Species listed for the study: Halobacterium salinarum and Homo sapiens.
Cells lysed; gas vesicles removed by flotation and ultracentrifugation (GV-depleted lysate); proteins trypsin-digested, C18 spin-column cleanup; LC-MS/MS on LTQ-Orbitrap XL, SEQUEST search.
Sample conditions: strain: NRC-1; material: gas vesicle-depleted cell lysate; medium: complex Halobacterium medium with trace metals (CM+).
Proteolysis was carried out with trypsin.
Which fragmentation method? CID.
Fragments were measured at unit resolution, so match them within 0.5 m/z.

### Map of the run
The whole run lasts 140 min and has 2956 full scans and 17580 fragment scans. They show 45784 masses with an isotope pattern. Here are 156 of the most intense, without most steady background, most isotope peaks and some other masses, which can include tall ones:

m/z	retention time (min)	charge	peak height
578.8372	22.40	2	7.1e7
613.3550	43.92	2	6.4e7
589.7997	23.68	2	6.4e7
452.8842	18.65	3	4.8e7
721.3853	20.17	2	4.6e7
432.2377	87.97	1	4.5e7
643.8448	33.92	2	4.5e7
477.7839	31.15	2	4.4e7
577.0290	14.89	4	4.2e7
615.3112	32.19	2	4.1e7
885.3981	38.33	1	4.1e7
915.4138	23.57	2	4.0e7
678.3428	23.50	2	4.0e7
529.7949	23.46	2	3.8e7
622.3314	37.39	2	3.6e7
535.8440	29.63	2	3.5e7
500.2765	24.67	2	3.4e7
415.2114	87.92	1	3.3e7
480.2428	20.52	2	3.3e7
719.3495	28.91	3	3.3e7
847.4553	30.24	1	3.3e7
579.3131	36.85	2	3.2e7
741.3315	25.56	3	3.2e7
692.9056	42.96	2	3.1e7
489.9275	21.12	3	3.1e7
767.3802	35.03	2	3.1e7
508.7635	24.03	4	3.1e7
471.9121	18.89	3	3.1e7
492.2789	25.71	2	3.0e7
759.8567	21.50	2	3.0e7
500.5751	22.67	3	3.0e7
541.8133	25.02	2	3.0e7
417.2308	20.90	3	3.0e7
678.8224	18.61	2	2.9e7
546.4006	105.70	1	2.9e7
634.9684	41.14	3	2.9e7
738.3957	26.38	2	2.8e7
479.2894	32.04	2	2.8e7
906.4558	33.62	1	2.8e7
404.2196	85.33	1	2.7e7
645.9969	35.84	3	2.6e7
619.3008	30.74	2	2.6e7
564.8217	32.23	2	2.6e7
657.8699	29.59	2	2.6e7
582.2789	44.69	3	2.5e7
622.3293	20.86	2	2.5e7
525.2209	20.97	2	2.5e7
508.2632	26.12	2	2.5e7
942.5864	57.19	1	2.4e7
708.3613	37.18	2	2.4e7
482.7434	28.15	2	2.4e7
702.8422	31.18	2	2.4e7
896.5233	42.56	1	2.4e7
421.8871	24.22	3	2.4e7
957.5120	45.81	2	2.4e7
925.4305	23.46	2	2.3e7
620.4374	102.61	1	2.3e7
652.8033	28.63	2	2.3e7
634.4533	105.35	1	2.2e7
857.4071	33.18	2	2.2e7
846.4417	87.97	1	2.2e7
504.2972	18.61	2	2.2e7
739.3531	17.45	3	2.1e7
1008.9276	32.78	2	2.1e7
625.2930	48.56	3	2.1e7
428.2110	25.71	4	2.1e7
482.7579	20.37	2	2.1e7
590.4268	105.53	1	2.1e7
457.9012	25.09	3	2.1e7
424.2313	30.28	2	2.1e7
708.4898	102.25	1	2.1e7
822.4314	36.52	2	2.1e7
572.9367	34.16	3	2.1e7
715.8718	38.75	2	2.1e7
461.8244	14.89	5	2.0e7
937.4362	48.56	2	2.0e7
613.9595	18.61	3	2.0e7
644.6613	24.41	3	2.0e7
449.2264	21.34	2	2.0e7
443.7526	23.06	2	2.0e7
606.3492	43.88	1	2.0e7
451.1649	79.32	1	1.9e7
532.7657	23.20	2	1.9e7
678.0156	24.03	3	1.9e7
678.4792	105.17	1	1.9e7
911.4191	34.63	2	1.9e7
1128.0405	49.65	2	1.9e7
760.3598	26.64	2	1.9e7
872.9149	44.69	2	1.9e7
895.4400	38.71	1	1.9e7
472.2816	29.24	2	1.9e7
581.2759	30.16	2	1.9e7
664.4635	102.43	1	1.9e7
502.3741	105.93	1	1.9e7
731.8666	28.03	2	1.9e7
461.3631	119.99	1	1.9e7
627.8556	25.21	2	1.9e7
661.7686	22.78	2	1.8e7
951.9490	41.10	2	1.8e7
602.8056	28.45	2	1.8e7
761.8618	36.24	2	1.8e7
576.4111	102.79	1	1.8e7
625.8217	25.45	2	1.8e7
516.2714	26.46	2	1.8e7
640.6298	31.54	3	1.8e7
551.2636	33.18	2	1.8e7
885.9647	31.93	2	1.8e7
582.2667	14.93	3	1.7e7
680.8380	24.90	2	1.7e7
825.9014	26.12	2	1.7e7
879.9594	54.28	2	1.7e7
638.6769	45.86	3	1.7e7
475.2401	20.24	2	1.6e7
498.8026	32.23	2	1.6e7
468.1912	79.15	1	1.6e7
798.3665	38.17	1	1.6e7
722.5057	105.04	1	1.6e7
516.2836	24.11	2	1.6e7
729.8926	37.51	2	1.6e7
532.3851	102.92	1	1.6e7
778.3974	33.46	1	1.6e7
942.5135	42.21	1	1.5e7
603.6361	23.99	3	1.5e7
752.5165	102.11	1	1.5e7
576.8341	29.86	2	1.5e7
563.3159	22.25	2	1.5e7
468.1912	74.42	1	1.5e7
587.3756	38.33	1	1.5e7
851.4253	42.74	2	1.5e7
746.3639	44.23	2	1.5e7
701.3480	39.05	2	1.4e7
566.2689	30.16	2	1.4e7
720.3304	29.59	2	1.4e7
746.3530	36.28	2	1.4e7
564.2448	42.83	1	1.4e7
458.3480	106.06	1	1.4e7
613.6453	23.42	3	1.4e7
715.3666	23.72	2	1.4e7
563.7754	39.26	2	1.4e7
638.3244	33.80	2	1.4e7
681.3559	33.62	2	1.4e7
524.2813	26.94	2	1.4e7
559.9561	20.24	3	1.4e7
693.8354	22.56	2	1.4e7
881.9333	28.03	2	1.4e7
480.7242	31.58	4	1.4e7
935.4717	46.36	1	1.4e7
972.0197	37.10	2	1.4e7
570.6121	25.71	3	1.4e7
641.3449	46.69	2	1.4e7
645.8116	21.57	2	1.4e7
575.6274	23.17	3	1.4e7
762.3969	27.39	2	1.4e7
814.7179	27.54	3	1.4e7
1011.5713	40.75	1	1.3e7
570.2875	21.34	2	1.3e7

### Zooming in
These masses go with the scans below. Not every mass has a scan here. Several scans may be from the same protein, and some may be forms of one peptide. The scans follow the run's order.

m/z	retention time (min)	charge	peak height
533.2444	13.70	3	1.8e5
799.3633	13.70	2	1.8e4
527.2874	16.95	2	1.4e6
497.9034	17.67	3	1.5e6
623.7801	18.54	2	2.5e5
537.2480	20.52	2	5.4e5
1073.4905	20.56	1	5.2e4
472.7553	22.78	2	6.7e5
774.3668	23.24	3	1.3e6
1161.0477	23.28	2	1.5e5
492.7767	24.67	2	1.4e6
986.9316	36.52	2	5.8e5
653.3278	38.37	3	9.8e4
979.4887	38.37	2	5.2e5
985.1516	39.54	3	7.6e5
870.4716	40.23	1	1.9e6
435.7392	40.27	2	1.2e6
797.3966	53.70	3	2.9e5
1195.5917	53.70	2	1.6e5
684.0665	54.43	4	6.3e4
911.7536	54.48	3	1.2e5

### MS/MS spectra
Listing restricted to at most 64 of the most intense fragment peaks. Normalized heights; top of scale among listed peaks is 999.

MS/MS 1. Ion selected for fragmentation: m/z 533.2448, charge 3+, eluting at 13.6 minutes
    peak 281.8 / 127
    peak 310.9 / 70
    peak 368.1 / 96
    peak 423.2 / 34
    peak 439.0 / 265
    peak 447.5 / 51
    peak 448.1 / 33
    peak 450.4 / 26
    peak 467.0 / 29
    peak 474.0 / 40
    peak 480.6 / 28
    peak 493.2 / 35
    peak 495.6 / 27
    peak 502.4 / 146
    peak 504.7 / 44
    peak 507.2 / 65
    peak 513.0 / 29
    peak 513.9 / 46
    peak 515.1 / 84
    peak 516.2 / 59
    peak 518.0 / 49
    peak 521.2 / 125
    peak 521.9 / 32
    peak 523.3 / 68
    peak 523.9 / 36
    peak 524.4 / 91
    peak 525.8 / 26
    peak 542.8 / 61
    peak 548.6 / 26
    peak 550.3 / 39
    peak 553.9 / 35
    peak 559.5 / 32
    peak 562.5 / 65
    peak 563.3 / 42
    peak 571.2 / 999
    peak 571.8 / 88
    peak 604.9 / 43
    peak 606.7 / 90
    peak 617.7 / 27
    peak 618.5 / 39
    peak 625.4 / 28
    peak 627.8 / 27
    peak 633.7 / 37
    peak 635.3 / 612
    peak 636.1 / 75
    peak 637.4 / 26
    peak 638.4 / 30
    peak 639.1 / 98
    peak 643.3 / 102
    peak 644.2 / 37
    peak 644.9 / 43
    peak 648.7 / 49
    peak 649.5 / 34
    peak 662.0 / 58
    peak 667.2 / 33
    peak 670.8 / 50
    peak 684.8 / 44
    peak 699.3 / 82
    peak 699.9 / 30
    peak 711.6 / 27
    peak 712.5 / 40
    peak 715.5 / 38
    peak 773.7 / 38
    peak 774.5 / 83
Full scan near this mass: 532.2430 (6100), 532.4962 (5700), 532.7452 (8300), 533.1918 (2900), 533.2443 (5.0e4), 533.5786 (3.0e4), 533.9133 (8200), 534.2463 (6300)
Assignments: b5-H2O = 368.1 | y11 2+ = 571.2 | y12 2+ = 606.7 | y13 2+ = 635.3 | y15 2+ = 699.3
ID: EAGAGAGADAESHIADR
Posterior probability: 0.99
Alternative assignments: none close
From: ATP-dependent cobaltochelatase subunit CobN (cobN, A0A510N8M5)

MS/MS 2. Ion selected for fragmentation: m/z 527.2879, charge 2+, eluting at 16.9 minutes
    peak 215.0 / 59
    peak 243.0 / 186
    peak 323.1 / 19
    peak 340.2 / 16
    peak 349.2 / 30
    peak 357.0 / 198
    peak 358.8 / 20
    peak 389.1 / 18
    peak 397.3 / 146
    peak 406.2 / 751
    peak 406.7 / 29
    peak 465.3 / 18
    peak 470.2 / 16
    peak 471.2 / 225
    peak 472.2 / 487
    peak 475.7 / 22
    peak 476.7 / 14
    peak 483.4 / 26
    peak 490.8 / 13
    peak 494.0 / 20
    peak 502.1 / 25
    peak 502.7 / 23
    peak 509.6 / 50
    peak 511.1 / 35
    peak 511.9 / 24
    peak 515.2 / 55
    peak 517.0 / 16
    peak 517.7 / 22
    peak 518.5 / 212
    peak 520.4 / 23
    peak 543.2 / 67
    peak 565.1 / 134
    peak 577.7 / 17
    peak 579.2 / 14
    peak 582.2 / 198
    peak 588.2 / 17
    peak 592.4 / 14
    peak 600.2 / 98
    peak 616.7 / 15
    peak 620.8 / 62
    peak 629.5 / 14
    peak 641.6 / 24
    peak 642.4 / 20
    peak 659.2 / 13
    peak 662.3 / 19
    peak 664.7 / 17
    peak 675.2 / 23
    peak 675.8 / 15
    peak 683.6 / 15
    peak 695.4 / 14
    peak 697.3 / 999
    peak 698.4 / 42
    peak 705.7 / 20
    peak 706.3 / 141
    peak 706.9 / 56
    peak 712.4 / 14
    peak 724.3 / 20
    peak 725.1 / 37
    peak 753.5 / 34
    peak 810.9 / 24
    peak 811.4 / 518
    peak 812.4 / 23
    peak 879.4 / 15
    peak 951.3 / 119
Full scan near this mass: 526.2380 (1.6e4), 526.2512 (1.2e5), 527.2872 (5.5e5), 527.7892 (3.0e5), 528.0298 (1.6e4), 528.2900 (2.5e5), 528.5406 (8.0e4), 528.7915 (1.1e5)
Assignments: a2 = 215.0 | b2 = 243.0 | y7 2+ = 349.2 | b3 = 357.0 | y8-H2O 2+ = 397.3 | y8 2+ = 406.2 | y9 2+ = 471.2 | y4 = 472.2 | b5 = 511.1 | prec-H2O 2+ = 518.5 | y5 = 543.2 | b6-NH3 = 565.1 | b6 = 582.2 | y6 = 600.2 | y7 = 697.3 | y7 iso1 = 698.4 | y8 = 811.4 | y8 iso1 = 812.4
ID: LENPGAPSLR
Posterior probability: 0.99
Alternative assignments: none close
From: ATP-dependent cobaltochelatase subunit CobN (cobN, A0A510N8M5)

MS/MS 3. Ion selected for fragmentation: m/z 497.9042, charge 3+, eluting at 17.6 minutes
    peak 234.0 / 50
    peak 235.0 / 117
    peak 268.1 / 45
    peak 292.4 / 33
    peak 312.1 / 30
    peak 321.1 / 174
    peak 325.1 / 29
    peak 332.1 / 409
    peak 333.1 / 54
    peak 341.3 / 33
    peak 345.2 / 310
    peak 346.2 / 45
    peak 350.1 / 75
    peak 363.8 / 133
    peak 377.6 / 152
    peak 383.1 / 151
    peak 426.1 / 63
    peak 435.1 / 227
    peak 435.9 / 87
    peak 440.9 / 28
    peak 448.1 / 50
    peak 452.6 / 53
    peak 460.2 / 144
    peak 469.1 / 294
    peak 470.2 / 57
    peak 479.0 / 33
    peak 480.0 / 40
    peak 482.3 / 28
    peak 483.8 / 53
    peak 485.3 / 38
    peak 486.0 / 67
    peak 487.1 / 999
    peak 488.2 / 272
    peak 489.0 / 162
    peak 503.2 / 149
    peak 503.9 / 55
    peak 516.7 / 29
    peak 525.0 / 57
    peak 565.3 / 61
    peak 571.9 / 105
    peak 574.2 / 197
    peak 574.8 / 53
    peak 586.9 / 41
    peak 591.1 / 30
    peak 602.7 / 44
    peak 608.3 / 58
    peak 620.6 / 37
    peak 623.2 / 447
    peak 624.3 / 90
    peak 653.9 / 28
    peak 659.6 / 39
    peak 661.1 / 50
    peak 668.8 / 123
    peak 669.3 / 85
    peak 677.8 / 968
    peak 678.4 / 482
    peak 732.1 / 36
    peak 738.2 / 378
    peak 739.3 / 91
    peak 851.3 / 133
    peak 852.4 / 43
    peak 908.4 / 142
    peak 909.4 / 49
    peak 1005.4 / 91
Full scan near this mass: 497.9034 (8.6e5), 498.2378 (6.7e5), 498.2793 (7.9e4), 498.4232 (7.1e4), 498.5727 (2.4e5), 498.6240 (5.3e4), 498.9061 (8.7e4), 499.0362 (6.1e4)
Assignments: b2 = 235.0 | b6 2+ = 321.1 | b3-H2O = 332.1 | y3 = 345.2 | b3 = 350.1 | b7 2+ = 377.6 | b10 3+ = 383.1 | b8 2+ = 435.1 | y4 = 460.2 | b4-H2O = 469.1 | b4-H2O iso1 = 470.2 | b4 = 487.1 | b4 iso1 = 488.2 | y9 2+ = 503.2 | b9 2+ = 516.7 | y10 2+ = 571.9 | b10 2+ = 574.2 | b11 2+ = 602.7 | y5 = 623.2 | y5 iso1 = 624.3 | y12-H2O 2+ = 668.8 | y12 2+ = 677.8 | y6 = 738.2 | y6 iso1 = 739.3 | y7 = 851.3 | y7 iso1 = 852.4 | y8 = 908.4 | y8 iso1 = 909.4 | y9 = 1005.4
ID: HPDHPGIDYDGLR
Posterior probability: 0.99
Alternative assignments: none close
From: ATP-dependent cobaltochelatase subunit CobN (cobN, A0A510N8M5)

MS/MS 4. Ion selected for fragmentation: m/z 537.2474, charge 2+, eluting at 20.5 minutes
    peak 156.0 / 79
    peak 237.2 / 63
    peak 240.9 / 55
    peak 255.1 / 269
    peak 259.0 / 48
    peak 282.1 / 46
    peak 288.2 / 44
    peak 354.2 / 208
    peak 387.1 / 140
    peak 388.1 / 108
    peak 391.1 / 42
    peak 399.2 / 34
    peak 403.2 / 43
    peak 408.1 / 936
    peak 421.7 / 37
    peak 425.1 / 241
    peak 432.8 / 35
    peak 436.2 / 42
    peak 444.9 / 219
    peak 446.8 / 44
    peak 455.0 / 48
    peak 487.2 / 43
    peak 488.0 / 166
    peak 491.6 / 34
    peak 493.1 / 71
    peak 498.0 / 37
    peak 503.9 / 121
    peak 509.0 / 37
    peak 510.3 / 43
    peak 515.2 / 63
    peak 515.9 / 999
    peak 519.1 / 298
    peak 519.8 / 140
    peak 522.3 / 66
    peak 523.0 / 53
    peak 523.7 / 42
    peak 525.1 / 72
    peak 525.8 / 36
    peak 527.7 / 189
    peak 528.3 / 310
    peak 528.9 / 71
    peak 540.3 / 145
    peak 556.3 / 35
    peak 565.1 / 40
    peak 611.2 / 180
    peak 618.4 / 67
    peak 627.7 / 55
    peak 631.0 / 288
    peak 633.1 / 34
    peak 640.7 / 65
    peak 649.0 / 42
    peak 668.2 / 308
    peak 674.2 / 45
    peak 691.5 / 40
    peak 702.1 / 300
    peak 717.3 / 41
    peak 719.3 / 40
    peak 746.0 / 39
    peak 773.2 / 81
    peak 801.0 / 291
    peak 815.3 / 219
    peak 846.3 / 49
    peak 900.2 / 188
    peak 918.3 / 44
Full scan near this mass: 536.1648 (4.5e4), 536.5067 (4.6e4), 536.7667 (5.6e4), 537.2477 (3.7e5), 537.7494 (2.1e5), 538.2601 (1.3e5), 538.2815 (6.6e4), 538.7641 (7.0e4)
Assignments: y1 = 156.0 | b2-H2O = 240.9 | y2 = 255.1 | b2 = 259.0 | y3 = 354.2 | y8 2+ = 408.1 | y4 = 425.1 | y5-H2O = 522.3 | prec-H2O 2+ = 528.3 | y5 = 540.3 | y6 = 611.2 | y7 = 668.2 | y8 = 815.3 | b9 = 918.3
ID: EEFGADAVVH
Posterior probability: 0.99
Alternative assignments: none close
From: ATP-dependent cobaltochelatase subunit CobN (cobN, A0A510N8M5)

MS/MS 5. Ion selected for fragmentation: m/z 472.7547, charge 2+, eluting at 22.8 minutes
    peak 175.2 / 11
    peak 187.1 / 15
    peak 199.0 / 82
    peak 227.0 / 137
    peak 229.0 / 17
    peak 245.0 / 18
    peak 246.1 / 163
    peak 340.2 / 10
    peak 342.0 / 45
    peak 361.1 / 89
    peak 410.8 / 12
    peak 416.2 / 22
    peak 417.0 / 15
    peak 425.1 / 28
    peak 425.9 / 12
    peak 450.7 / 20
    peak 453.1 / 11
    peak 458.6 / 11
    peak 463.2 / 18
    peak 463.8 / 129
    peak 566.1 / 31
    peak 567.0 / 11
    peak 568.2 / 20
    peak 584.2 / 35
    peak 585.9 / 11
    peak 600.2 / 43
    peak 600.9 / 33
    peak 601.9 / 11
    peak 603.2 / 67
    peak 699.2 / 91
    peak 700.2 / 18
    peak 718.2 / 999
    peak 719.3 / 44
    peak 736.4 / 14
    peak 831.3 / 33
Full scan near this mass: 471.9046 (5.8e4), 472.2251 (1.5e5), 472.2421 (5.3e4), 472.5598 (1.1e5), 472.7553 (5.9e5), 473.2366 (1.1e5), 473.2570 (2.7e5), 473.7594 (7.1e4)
Assignments: a2 = 199.0 | b2 = 227.0 | y2 = 246.1 | b3 = 342.0 | y3 = 361.1 | y7 2+ = 416.2 | prec-H2O 2+ = 463.8 | b5-H2O = 566.1 | b5-H2O iso1 = 567.0 | b5 = 584.2 | y5 = 603.2 | b6 = 699.2 | y6 = 718.2 | y6 iso1 = 719.3 | y7 = 831.3
ID: LLDELDAR
Posterior probability: 0.99
Alternative assignments: none close
From: ATP-dependent cobaltochelatase subunit CobN (cobN, A0A510N8M5)

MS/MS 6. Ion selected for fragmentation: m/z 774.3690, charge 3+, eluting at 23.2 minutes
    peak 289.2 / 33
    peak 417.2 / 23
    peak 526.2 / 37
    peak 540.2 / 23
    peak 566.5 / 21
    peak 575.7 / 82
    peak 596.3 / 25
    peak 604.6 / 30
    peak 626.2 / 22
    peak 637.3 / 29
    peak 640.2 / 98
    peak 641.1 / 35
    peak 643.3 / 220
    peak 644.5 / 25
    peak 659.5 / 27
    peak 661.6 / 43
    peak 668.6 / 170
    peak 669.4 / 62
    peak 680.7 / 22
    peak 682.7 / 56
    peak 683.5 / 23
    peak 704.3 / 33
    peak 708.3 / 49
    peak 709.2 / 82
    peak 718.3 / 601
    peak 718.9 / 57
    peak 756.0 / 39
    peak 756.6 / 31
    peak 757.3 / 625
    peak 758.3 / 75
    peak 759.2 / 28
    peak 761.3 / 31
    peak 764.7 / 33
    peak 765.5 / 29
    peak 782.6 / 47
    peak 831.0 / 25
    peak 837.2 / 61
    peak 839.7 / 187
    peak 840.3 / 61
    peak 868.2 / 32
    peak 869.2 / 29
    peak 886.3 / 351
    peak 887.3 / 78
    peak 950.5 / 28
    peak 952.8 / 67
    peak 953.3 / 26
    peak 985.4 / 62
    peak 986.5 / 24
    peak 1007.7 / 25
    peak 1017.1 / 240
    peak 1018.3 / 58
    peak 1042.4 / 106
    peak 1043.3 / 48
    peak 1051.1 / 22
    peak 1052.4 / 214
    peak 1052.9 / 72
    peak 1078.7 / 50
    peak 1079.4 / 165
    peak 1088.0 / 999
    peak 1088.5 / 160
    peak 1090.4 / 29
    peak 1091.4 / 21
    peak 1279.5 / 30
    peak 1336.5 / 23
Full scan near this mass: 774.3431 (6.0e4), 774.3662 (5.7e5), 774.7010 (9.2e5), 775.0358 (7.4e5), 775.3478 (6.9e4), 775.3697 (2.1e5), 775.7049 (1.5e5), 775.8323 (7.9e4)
Assignments: y3 = 289.2 | y4 = 417.2 | b10 2+ = 540.2 | b11 2+ = 575.7 | y6-NH3 = 626.2 | b6 = 637.3 | b12 2+ = 640.2 | y6 = 643.3 | b13 2+ = 668.6 | b7 = 708.3 | b14-H2O 2+ = 709.2 | b14 2+ = 718.3 | y7 = 757.3 | y7 iso1 = 758.3 | b8 = 837.2 | b16 2+ = 839.7 | y8 = 886.3 | y8 iso1 = 887.3 | b9 = 950.5 | b18 2+ = 952.8 | y9 = 985.4 | y9 iso1 = 986.5 | b19 2+ = 1017.1 | y10 = 1042.4 | y10 iso1 = 1043.3 | b20 2+ = 1052.4 | b10 = 1079.4 | b21 2+ = 1088.0 | b12 = 1279.5 | b13 = 1336.5
ID: HVEAEAAELEAEGVENPEQAAK
Posterior probability: 0.99
Alternative assignments: none close
From: ATP-dependent cobaltochelatase subunit CobN (cobN, A0A510N8M5)

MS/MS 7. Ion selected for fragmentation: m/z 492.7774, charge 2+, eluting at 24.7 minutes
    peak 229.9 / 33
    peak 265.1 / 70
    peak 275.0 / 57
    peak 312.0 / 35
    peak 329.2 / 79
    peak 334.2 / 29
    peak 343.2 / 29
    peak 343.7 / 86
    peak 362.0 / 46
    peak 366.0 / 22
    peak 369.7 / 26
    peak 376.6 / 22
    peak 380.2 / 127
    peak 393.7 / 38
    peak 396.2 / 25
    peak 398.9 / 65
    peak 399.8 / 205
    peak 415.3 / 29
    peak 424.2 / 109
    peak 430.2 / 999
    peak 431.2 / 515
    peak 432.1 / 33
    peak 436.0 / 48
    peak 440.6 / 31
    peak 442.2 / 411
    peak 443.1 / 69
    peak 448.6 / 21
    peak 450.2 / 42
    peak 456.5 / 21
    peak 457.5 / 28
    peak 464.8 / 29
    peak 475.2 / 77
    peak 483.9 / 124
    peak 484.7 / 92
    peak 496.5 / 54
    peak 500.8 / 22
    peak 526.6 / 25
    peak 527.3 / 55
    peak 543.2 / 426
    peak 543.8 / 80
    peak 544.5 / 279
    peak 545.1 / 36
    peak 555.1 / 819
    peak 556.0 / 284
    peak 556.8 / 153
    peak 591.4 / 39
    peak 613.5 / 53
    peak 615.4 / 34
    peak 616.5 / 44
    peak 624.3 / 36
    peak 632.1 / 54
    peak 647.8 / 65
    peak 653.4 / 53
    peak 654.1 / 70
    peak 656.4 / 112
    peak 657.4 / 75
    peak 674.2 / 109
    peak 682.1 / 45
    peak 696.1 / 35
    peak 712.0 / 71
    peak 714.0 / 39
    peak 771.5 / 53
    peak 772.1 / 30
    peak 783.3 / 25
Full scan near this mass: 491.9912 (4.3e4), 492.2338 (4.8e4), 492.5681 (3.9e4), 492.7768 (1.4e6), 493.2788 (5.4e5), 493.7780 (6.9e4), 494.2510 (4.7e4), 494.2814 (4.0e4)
Assignments: b4 = 329.2 | b5-H2O = 424.2 | y4 = 430.2 | b5 = 442.2 | b5 iso1 = 443.1 | prec-H2O 2+ = 483.9 | y5 = 543.2 | y6 = 656.4
ID: GGVDLLPTGR
Posterior probability: 0.80
Alternative assignments: none close
From: ATP-dependent cobaltochelatase subunit CobN (cobN, A0A510N8M5), if the peptide is right

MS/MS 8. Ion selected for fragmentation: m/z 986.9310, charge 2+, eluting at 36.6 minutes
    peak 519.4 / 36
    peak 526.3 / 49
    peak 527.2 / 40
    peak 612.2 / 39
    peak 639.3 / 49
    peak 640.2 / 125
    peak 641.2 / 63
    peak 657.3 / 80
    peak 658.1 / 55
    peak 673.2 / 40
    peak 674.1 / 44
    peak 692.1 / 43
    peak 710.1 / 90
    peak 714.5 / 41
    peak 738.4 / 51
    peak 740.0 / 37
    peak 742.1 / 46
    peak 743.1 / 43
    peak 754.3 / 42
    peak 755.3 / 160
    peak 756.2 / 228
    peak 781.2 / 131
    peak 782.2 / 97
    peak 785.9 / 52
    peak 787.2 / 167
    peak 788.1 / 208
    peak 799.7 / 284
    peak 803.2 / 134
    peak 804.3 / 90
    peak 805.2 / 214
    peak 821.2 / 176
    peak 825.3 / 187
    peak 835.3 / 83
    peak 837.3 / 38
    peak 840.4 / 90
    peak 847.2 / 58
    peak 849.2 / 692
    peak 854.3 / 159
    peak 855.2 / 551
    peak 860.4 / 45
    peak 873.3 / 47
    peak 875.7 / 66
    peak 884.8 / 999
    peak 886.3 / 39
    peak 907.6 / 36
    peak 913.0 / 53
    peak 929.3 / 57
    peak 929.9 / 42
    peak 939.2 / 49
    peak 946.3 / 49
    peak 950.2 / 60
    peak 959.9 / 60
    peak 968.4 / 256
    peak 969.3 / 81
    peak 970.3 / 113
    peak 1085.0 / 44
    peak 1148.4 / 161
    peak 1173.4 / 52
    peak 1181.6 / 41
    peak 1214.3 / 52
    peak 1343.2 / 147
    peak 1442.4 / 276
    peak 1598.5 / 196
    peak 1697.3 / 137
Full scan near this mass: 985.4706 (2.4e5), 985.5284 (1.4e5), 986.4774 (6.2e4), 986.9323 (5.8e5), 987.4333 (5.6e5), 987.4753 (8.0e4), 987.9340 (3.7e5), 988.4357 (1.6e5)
Assignments: y6-H2O = 612.2 | b14 2+ = 799.7 | b7 = 825.3 | b15 2+ = 849.2 | b16 2+ = 884.8 | b8-H2O = 970.3 | y10 = 1148.4 | b10 = 1214.3 | b11 = 1343.2 | b12 = 1442.4 | b14 = 1598.5 | b15 = 1697.3
ID: HQEDEGEYPEEVGVVAW
Posterior probability: 0.99
Alternative assignments: none close
From: ATP-dependent cobaltochelatase subunit CobN (cobN, A0A510N8M5)

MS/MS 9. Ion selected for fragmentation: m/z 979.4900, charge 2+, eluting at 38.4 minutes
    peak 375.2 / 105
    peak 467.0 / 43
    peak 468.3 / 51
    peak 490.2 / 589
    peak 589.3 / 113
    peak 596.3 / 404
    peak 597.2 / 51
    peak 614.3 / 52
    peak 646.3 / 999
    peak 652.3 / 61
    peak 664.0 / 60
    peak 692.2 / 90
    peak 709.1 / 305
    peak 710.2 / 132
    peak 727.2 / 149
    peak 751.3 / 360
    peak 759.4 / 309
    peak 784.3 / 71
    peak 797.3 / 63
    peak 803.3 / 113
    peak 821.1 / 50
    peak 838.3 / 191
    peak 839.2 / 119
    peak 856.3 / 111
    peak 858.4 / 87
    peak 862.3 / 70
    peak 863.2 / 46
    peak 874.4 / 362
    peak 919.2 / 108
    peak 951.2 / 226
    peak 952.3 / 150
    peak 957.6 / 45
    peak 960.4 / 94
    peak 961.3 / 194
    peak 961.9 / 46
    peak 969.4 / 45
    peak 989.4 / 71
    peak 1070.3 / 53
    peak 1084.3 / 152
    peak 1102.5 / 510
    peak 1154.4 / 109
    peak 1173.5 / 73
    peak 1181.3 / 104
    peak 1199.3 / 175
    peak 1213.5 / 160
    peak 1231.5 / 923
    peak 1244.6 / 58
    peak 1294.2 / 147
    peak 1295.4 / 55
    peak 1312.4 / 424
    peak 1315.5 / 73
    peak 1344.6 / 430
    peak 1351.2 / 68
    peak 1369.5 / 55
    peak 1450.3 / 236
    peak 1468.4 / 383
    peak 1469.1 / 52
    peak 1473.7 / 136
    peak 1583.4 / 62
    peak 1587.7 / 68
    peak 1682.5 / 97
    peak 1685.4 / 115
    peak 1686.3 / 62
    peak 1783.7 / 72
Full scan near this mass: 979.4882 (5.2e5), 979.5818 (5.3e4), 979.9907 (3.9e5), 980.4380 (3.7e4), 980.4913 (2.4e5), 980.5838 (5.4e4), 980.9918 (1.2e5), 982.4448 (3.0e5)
Assignments: y3 = 375.2 | b5-H2O = 467.0 | b5-NH3 = 468.3 | y4 = 490.2 | y5 = 589.3 | b6-H2O = 596.3 | b6 = 614.3 | y6 = 646.3 | b7-H2O = 709.1 | b7 = 727.2 | y7 = 759.4 | b8-H2O = 838.3 | b8 = 856.3 | y16 2+ = 858.4 | y8 = 874.4 | b9-H2O = 951.2 | b9 = 969.4 | y9 = 989.4 | b10 = 1084.3 | y10 = 1102.5 | b11-H2O = 1181.3 | b11 = 1199.3 | y11-H2O = 1213.5 | y11 = 1231.5 | b12 = 1312.4 | y12 = 1344.6 | b13 = 1369.5 | b14 = 1468.4 | y13 = 1473.7 | y14 = 1587.7 | b16 = 1682.5 | b17 = 1783.7
ID: ELGANEIELDDIGVDVTR
Posterior probability: 0.99
Alternative assignments: none close
From: Uridylate kinase (pyrH, Q9HNN8)

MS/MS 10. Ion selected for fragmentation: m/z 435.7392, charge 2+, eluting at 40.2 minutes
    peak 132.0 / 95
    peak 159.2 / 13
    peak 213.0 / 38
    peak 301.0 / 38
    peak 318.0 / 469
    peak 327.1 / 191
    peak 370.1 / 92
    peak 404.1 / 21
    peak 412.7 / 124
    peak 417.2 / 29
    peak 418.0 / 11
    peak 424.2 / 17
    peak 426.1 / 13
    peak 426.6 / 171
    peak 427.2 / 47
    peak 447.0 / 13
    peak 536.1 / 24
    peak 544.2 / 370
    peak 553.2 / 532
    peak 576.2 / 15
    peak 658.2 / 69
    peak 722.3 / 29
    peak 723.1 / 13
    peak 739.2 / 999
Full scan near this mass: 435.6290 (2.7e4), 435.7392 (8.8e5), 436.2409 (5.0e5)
Assignments: y1 = 132.0 | b2 = 213.0 | y2-NH3 = 301.0 | y2 = 318.0 | b3 = 327.1 | prec-H2O 2+ = 426.6 | y3 = 447.0 | b5-NH3 = 536.1 | y4 = 544.2 | b5 = 553.2 | y5 = 658.2 | b6-NH3 = 722.3 | b6-NH3 iso1 = 723.1 | b6 = 739.2
ID: VLNPEWL
Posterior probability: 0.99
Alternative assignments: none close
From: ATP-dependent cobaltochelatase subunit CobN (cobN, A0A510N8M5)

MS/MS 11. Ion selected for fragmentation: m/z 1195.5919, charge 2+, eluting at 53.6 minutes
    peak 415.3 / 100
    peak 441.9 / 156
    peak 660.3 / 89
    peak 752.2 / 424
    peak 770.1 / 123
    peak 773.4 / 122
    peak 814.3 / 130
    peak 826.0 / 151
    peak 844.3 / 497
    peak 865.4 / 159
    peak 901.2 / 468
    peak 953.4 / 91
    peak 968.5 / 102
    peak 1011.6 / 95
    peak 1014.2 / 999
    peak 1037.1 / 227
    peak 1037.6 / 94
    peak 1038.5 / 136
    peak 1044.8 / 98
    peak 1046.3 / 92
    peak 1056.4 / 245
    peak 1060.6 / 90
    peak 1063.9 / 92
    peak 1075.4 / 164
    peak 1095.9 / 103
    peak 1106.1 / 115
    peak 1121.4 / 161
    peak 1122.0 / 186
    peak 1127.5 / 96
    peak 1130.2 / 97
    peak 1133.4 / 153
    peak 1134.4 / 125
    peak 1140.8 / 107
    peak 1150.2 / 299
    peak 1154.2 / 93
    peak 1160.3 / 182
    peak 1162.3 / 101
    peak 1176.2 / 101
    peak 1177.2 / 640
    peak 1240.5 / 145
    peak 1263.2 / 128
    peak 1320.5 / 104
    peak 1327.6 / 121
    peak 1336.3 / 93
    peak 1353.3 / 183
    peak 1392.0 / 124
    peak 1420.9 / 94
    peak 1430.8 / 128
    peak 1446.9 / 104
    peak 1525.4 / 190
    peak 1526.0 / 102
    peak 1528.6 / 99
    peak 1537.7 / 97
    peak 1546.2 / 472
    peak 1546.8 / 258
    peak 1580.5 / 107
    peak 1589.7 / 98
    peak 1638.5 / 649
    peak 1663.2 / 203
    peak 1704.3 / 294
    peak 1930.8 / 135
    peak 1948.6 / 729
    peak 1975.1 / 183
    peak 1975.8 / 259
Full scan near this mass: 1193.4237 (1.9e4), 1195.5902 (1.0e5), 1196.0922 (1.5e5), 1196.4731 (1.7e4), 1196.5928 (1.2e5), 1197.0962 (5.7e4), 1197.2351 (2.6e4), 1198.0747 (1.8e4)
Assignments: y3 = 441.9 | y6 = 752.2 | b9-H2O = 826.0 | b9 = 844.3 | y7 = 865.4 | y9 = 1037.1 | b11 = 1056.4 | y10 = 1150.2 | b13 = 1240.5 | y11 = 1263.2 | b14 = 1353.3 | b16 = 1525.4 | b17 = 1638.5 | b20-H2O = 1930.8 | b20 = 1948.6
ID: TVGLDAESAPDALLGDLPNVYPY
Posterior probability: 0.90
Alternative assignments: none close
From: ATP-dependent cobaltochelatase subunit CobN (cobN, A0A510N8M5)

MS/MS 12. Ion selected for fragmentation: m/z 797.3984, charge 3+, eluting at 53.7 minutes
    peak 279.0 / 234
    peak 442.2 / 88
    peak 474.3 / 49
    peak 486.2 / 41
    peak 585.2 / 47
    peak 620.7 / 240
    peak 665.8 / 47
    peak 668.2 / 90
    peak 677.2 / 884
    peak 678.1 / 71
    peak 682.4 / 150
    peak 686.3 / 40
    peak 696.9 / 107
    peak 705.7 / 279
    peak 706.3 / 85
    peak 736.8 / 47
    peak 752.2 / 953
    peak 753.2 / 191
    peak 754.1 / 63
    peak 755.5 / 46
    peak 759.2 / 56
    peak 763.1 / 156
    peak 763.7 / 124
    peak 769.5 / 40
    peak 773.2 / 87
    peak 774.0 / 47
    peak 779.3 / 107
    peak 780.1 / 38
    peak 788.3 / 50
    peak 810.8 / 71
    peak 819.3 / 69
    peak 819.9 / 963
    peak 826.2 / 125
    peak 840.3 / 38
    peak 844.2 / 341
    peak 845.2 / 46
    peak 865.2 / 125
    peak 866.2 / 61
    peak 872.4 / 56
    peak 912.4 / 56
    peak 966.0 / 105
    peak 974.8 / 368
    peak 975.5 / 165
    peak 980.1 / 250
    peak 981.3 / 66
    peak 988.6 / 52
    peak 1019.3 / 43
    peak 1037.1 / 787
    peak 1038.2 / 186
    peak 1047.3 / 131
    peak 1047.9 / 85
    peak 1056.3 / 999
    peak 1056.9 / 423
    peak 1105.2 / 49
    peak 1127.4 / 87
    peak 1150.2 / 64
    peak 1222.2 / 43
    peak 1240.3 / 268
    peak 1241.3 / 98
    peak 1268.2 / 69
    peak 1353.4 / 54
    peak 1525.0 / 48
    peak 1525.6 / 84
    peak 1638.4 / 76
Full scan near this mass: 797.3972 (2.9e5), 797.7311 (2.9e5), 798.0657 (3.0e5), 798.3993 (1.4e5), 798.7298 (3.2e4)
The same neutral mass as scan 11, at another charge and at about the same time. Recurring here: that scan's b9, b13, b14, b16, y3, y6, y7 and y9.
Assignments: y2 = 279.0 | y3 = 442.2 | b5 = 486.2 | b13 2+ = 620.7 | b7-H2O or b14-H2O 2+ = 668.2 | b14 2+ = 677.2 | b7 = 686.3 | b15-H2O 2+ = 696.9 | b15 2+ = 705.7 | y6 = 752.2 | y6 iso1 = 753.2 | b16 2+ = 763.1 | b8 = 773.2 | b8 iso1 = 774.0 | b17-H2O 2+ = 810.8 | b17 2+ = 819.9 | b9-H2O = 826.2 | b9 = 844.2 | b9 iso1 = 845.2 | y7 = 865.2 | y7 iso1 = 866.2 | b20-H2O 2+ = 966.0 | b20 2+ = 974.8 | y8 = 980.1 | y8 iso1 = 981.3 | y9-H2O = 1019.3 | y9 = 1037.1 | y9 iso1 = 1038.2 | b21-H2O 2+ = 1047.3 | b21 2+ = 1056.9 | b22 2+ = 1105.2 | b12 = 1127.4 | b13 = 1240.3 | b13 iso1 = 1241.3 | b14 = 1353.4 | b16 = 1525.6
ID: TVGLDAESAPDALLGDLPNVYPY
Posterior probability: 0.99
Alternative assignments: none close
From: ATP-dependent cobaltochelatase subunit CobN (cobN, A0A510N8M5)

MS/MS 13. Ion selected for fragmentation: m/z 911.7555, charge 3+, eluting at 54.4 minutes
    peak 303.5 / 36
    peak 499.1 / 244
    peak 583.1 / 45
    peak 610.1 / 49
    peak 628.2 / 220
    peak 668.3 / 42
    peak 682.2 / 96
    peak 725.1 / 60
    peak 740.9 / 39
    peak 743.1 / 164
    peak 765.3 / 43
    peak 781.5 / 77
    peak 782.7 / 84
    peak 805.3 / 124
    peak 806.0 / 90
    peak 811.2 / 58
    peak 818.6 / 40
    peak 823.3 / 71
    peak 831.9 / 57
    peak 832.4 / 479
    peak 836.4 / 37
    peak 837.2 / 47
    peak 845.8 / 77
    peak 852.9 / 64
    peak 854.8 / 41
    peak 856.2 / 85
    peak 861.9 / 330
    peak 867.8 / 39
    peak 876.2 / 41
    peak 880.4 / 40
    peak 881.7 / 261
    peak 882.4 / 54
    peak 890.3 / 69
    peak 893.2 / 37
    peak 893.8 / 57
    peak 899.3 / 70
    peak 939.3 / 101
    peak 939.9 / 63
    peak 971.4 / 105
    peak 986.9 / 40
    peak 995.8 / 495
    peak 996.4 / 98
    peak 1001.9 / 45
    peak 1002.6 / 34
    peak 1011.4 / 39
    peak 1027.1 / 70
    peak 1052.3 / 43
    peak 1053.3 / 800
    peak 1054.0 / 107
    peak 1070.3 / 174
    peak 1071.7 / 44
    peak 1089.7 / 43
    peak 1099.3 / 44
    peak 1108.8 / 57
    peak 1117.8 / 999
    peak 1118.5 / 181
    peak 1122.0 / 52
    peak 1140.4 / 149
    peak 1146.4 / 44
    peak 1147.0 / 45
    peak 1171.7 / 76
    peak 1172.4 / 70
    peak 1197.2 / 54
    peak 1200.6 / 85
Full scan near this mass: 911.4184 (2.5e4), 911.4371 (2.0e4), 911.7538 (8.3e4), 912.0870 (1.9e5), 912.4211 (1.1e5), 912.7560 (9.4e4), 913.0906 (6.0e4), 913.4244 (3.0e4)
Assignments: y4 = 499.1 | y5-H2O = 610.1 | y5 = 628.2 | y6 = 743.1 | b16 2+ = 782.7 | b17 2+ = 832.4 | y7 = 856.2 | b25 3+ = 861.9 | b18 2+ = 881.7 | y8 = 971.4 | b20 2+ = 995.8 | b21 2+ = 1053.3 | y9 = 1070.3 | b22 2+ = 1117.8 | y23 2+ = 1200.6
ID: DAFPQAAGVVHDAVDAVVDLDEPHDM
Posterior probability: 0.90
Alternative assignments: none close
From: ATP-dependent cobaltochelatase subunit CobN (cobN, A0A510N8M5)

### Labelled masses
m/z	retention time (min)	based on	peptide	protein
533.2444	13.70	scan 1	EAGAGAGADAESHIADR	cobN
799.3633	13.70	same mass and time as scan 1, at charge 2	EAGAGAGADAESHIADR	cobN
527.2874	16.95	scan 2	LENPGAPSLR	cobN
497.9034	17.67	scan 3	HPDHPGIDYDGLR	cobN
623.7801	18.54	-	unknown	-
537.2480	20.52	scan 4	EEFGADAVVH	cobN
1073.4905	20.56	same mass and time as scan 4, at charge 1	EEFGADAVVH	cobN
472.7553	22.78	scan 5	LLDELDAR	cobN
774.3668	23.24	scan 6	HVEAEAAELEAEGVENPEQAAK	cobN
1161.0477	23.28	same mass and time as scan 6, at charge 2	HVEAEAAELEAEGVENPEQAAK	cobN
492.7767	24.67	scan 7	GGVDLLPTGR (uncertain)	cobN, if the peptide is right
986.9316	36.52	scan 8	HQEDEGEYPEEVGVVAW	cobN
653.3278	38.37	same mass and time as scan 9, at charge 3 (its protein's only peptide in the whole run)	ELGANEIELDDIGVDVTR	pyrH (rests on one peptide)
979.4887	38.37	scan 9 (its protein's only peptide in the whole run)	ELGANEIELDDIGVDVTR	pyrH (rests on one peptide)
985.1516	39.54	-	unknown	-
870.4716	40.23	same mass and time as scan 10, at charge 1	VLNPEWL	cobN
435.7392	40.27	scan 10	VLNPEWL	cobN
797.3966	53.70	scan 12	TVGLDAESAPDALLGDLPNVYPY	cobN
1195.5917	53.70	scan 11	TVGLDAESAPDALLGDLPNVYPY	cobN
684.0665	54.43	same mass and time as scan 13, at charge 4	DAFPQAAGVVHDAVDAVVDLDEPHDM	cobN
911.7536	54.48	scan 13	DAFPQAAGVVHDAVDAVVDLDEPHDM	cobN

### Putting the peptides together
- Scans 1, 2, 3, 4, 5, 6, 8, 10, 11, 12 and 13: 10 peptides of ATP-dependent cobaltochelatase subunit CobN (cobN, A0A510N8M5). These scans cover residues 150-162, 396-403, 526-535, 549-571, 619-635, 728-737, 913-929, 988-1013, 1019-1040 and 1171-1177 of its 1299 residues. Scan 7 may belong here too.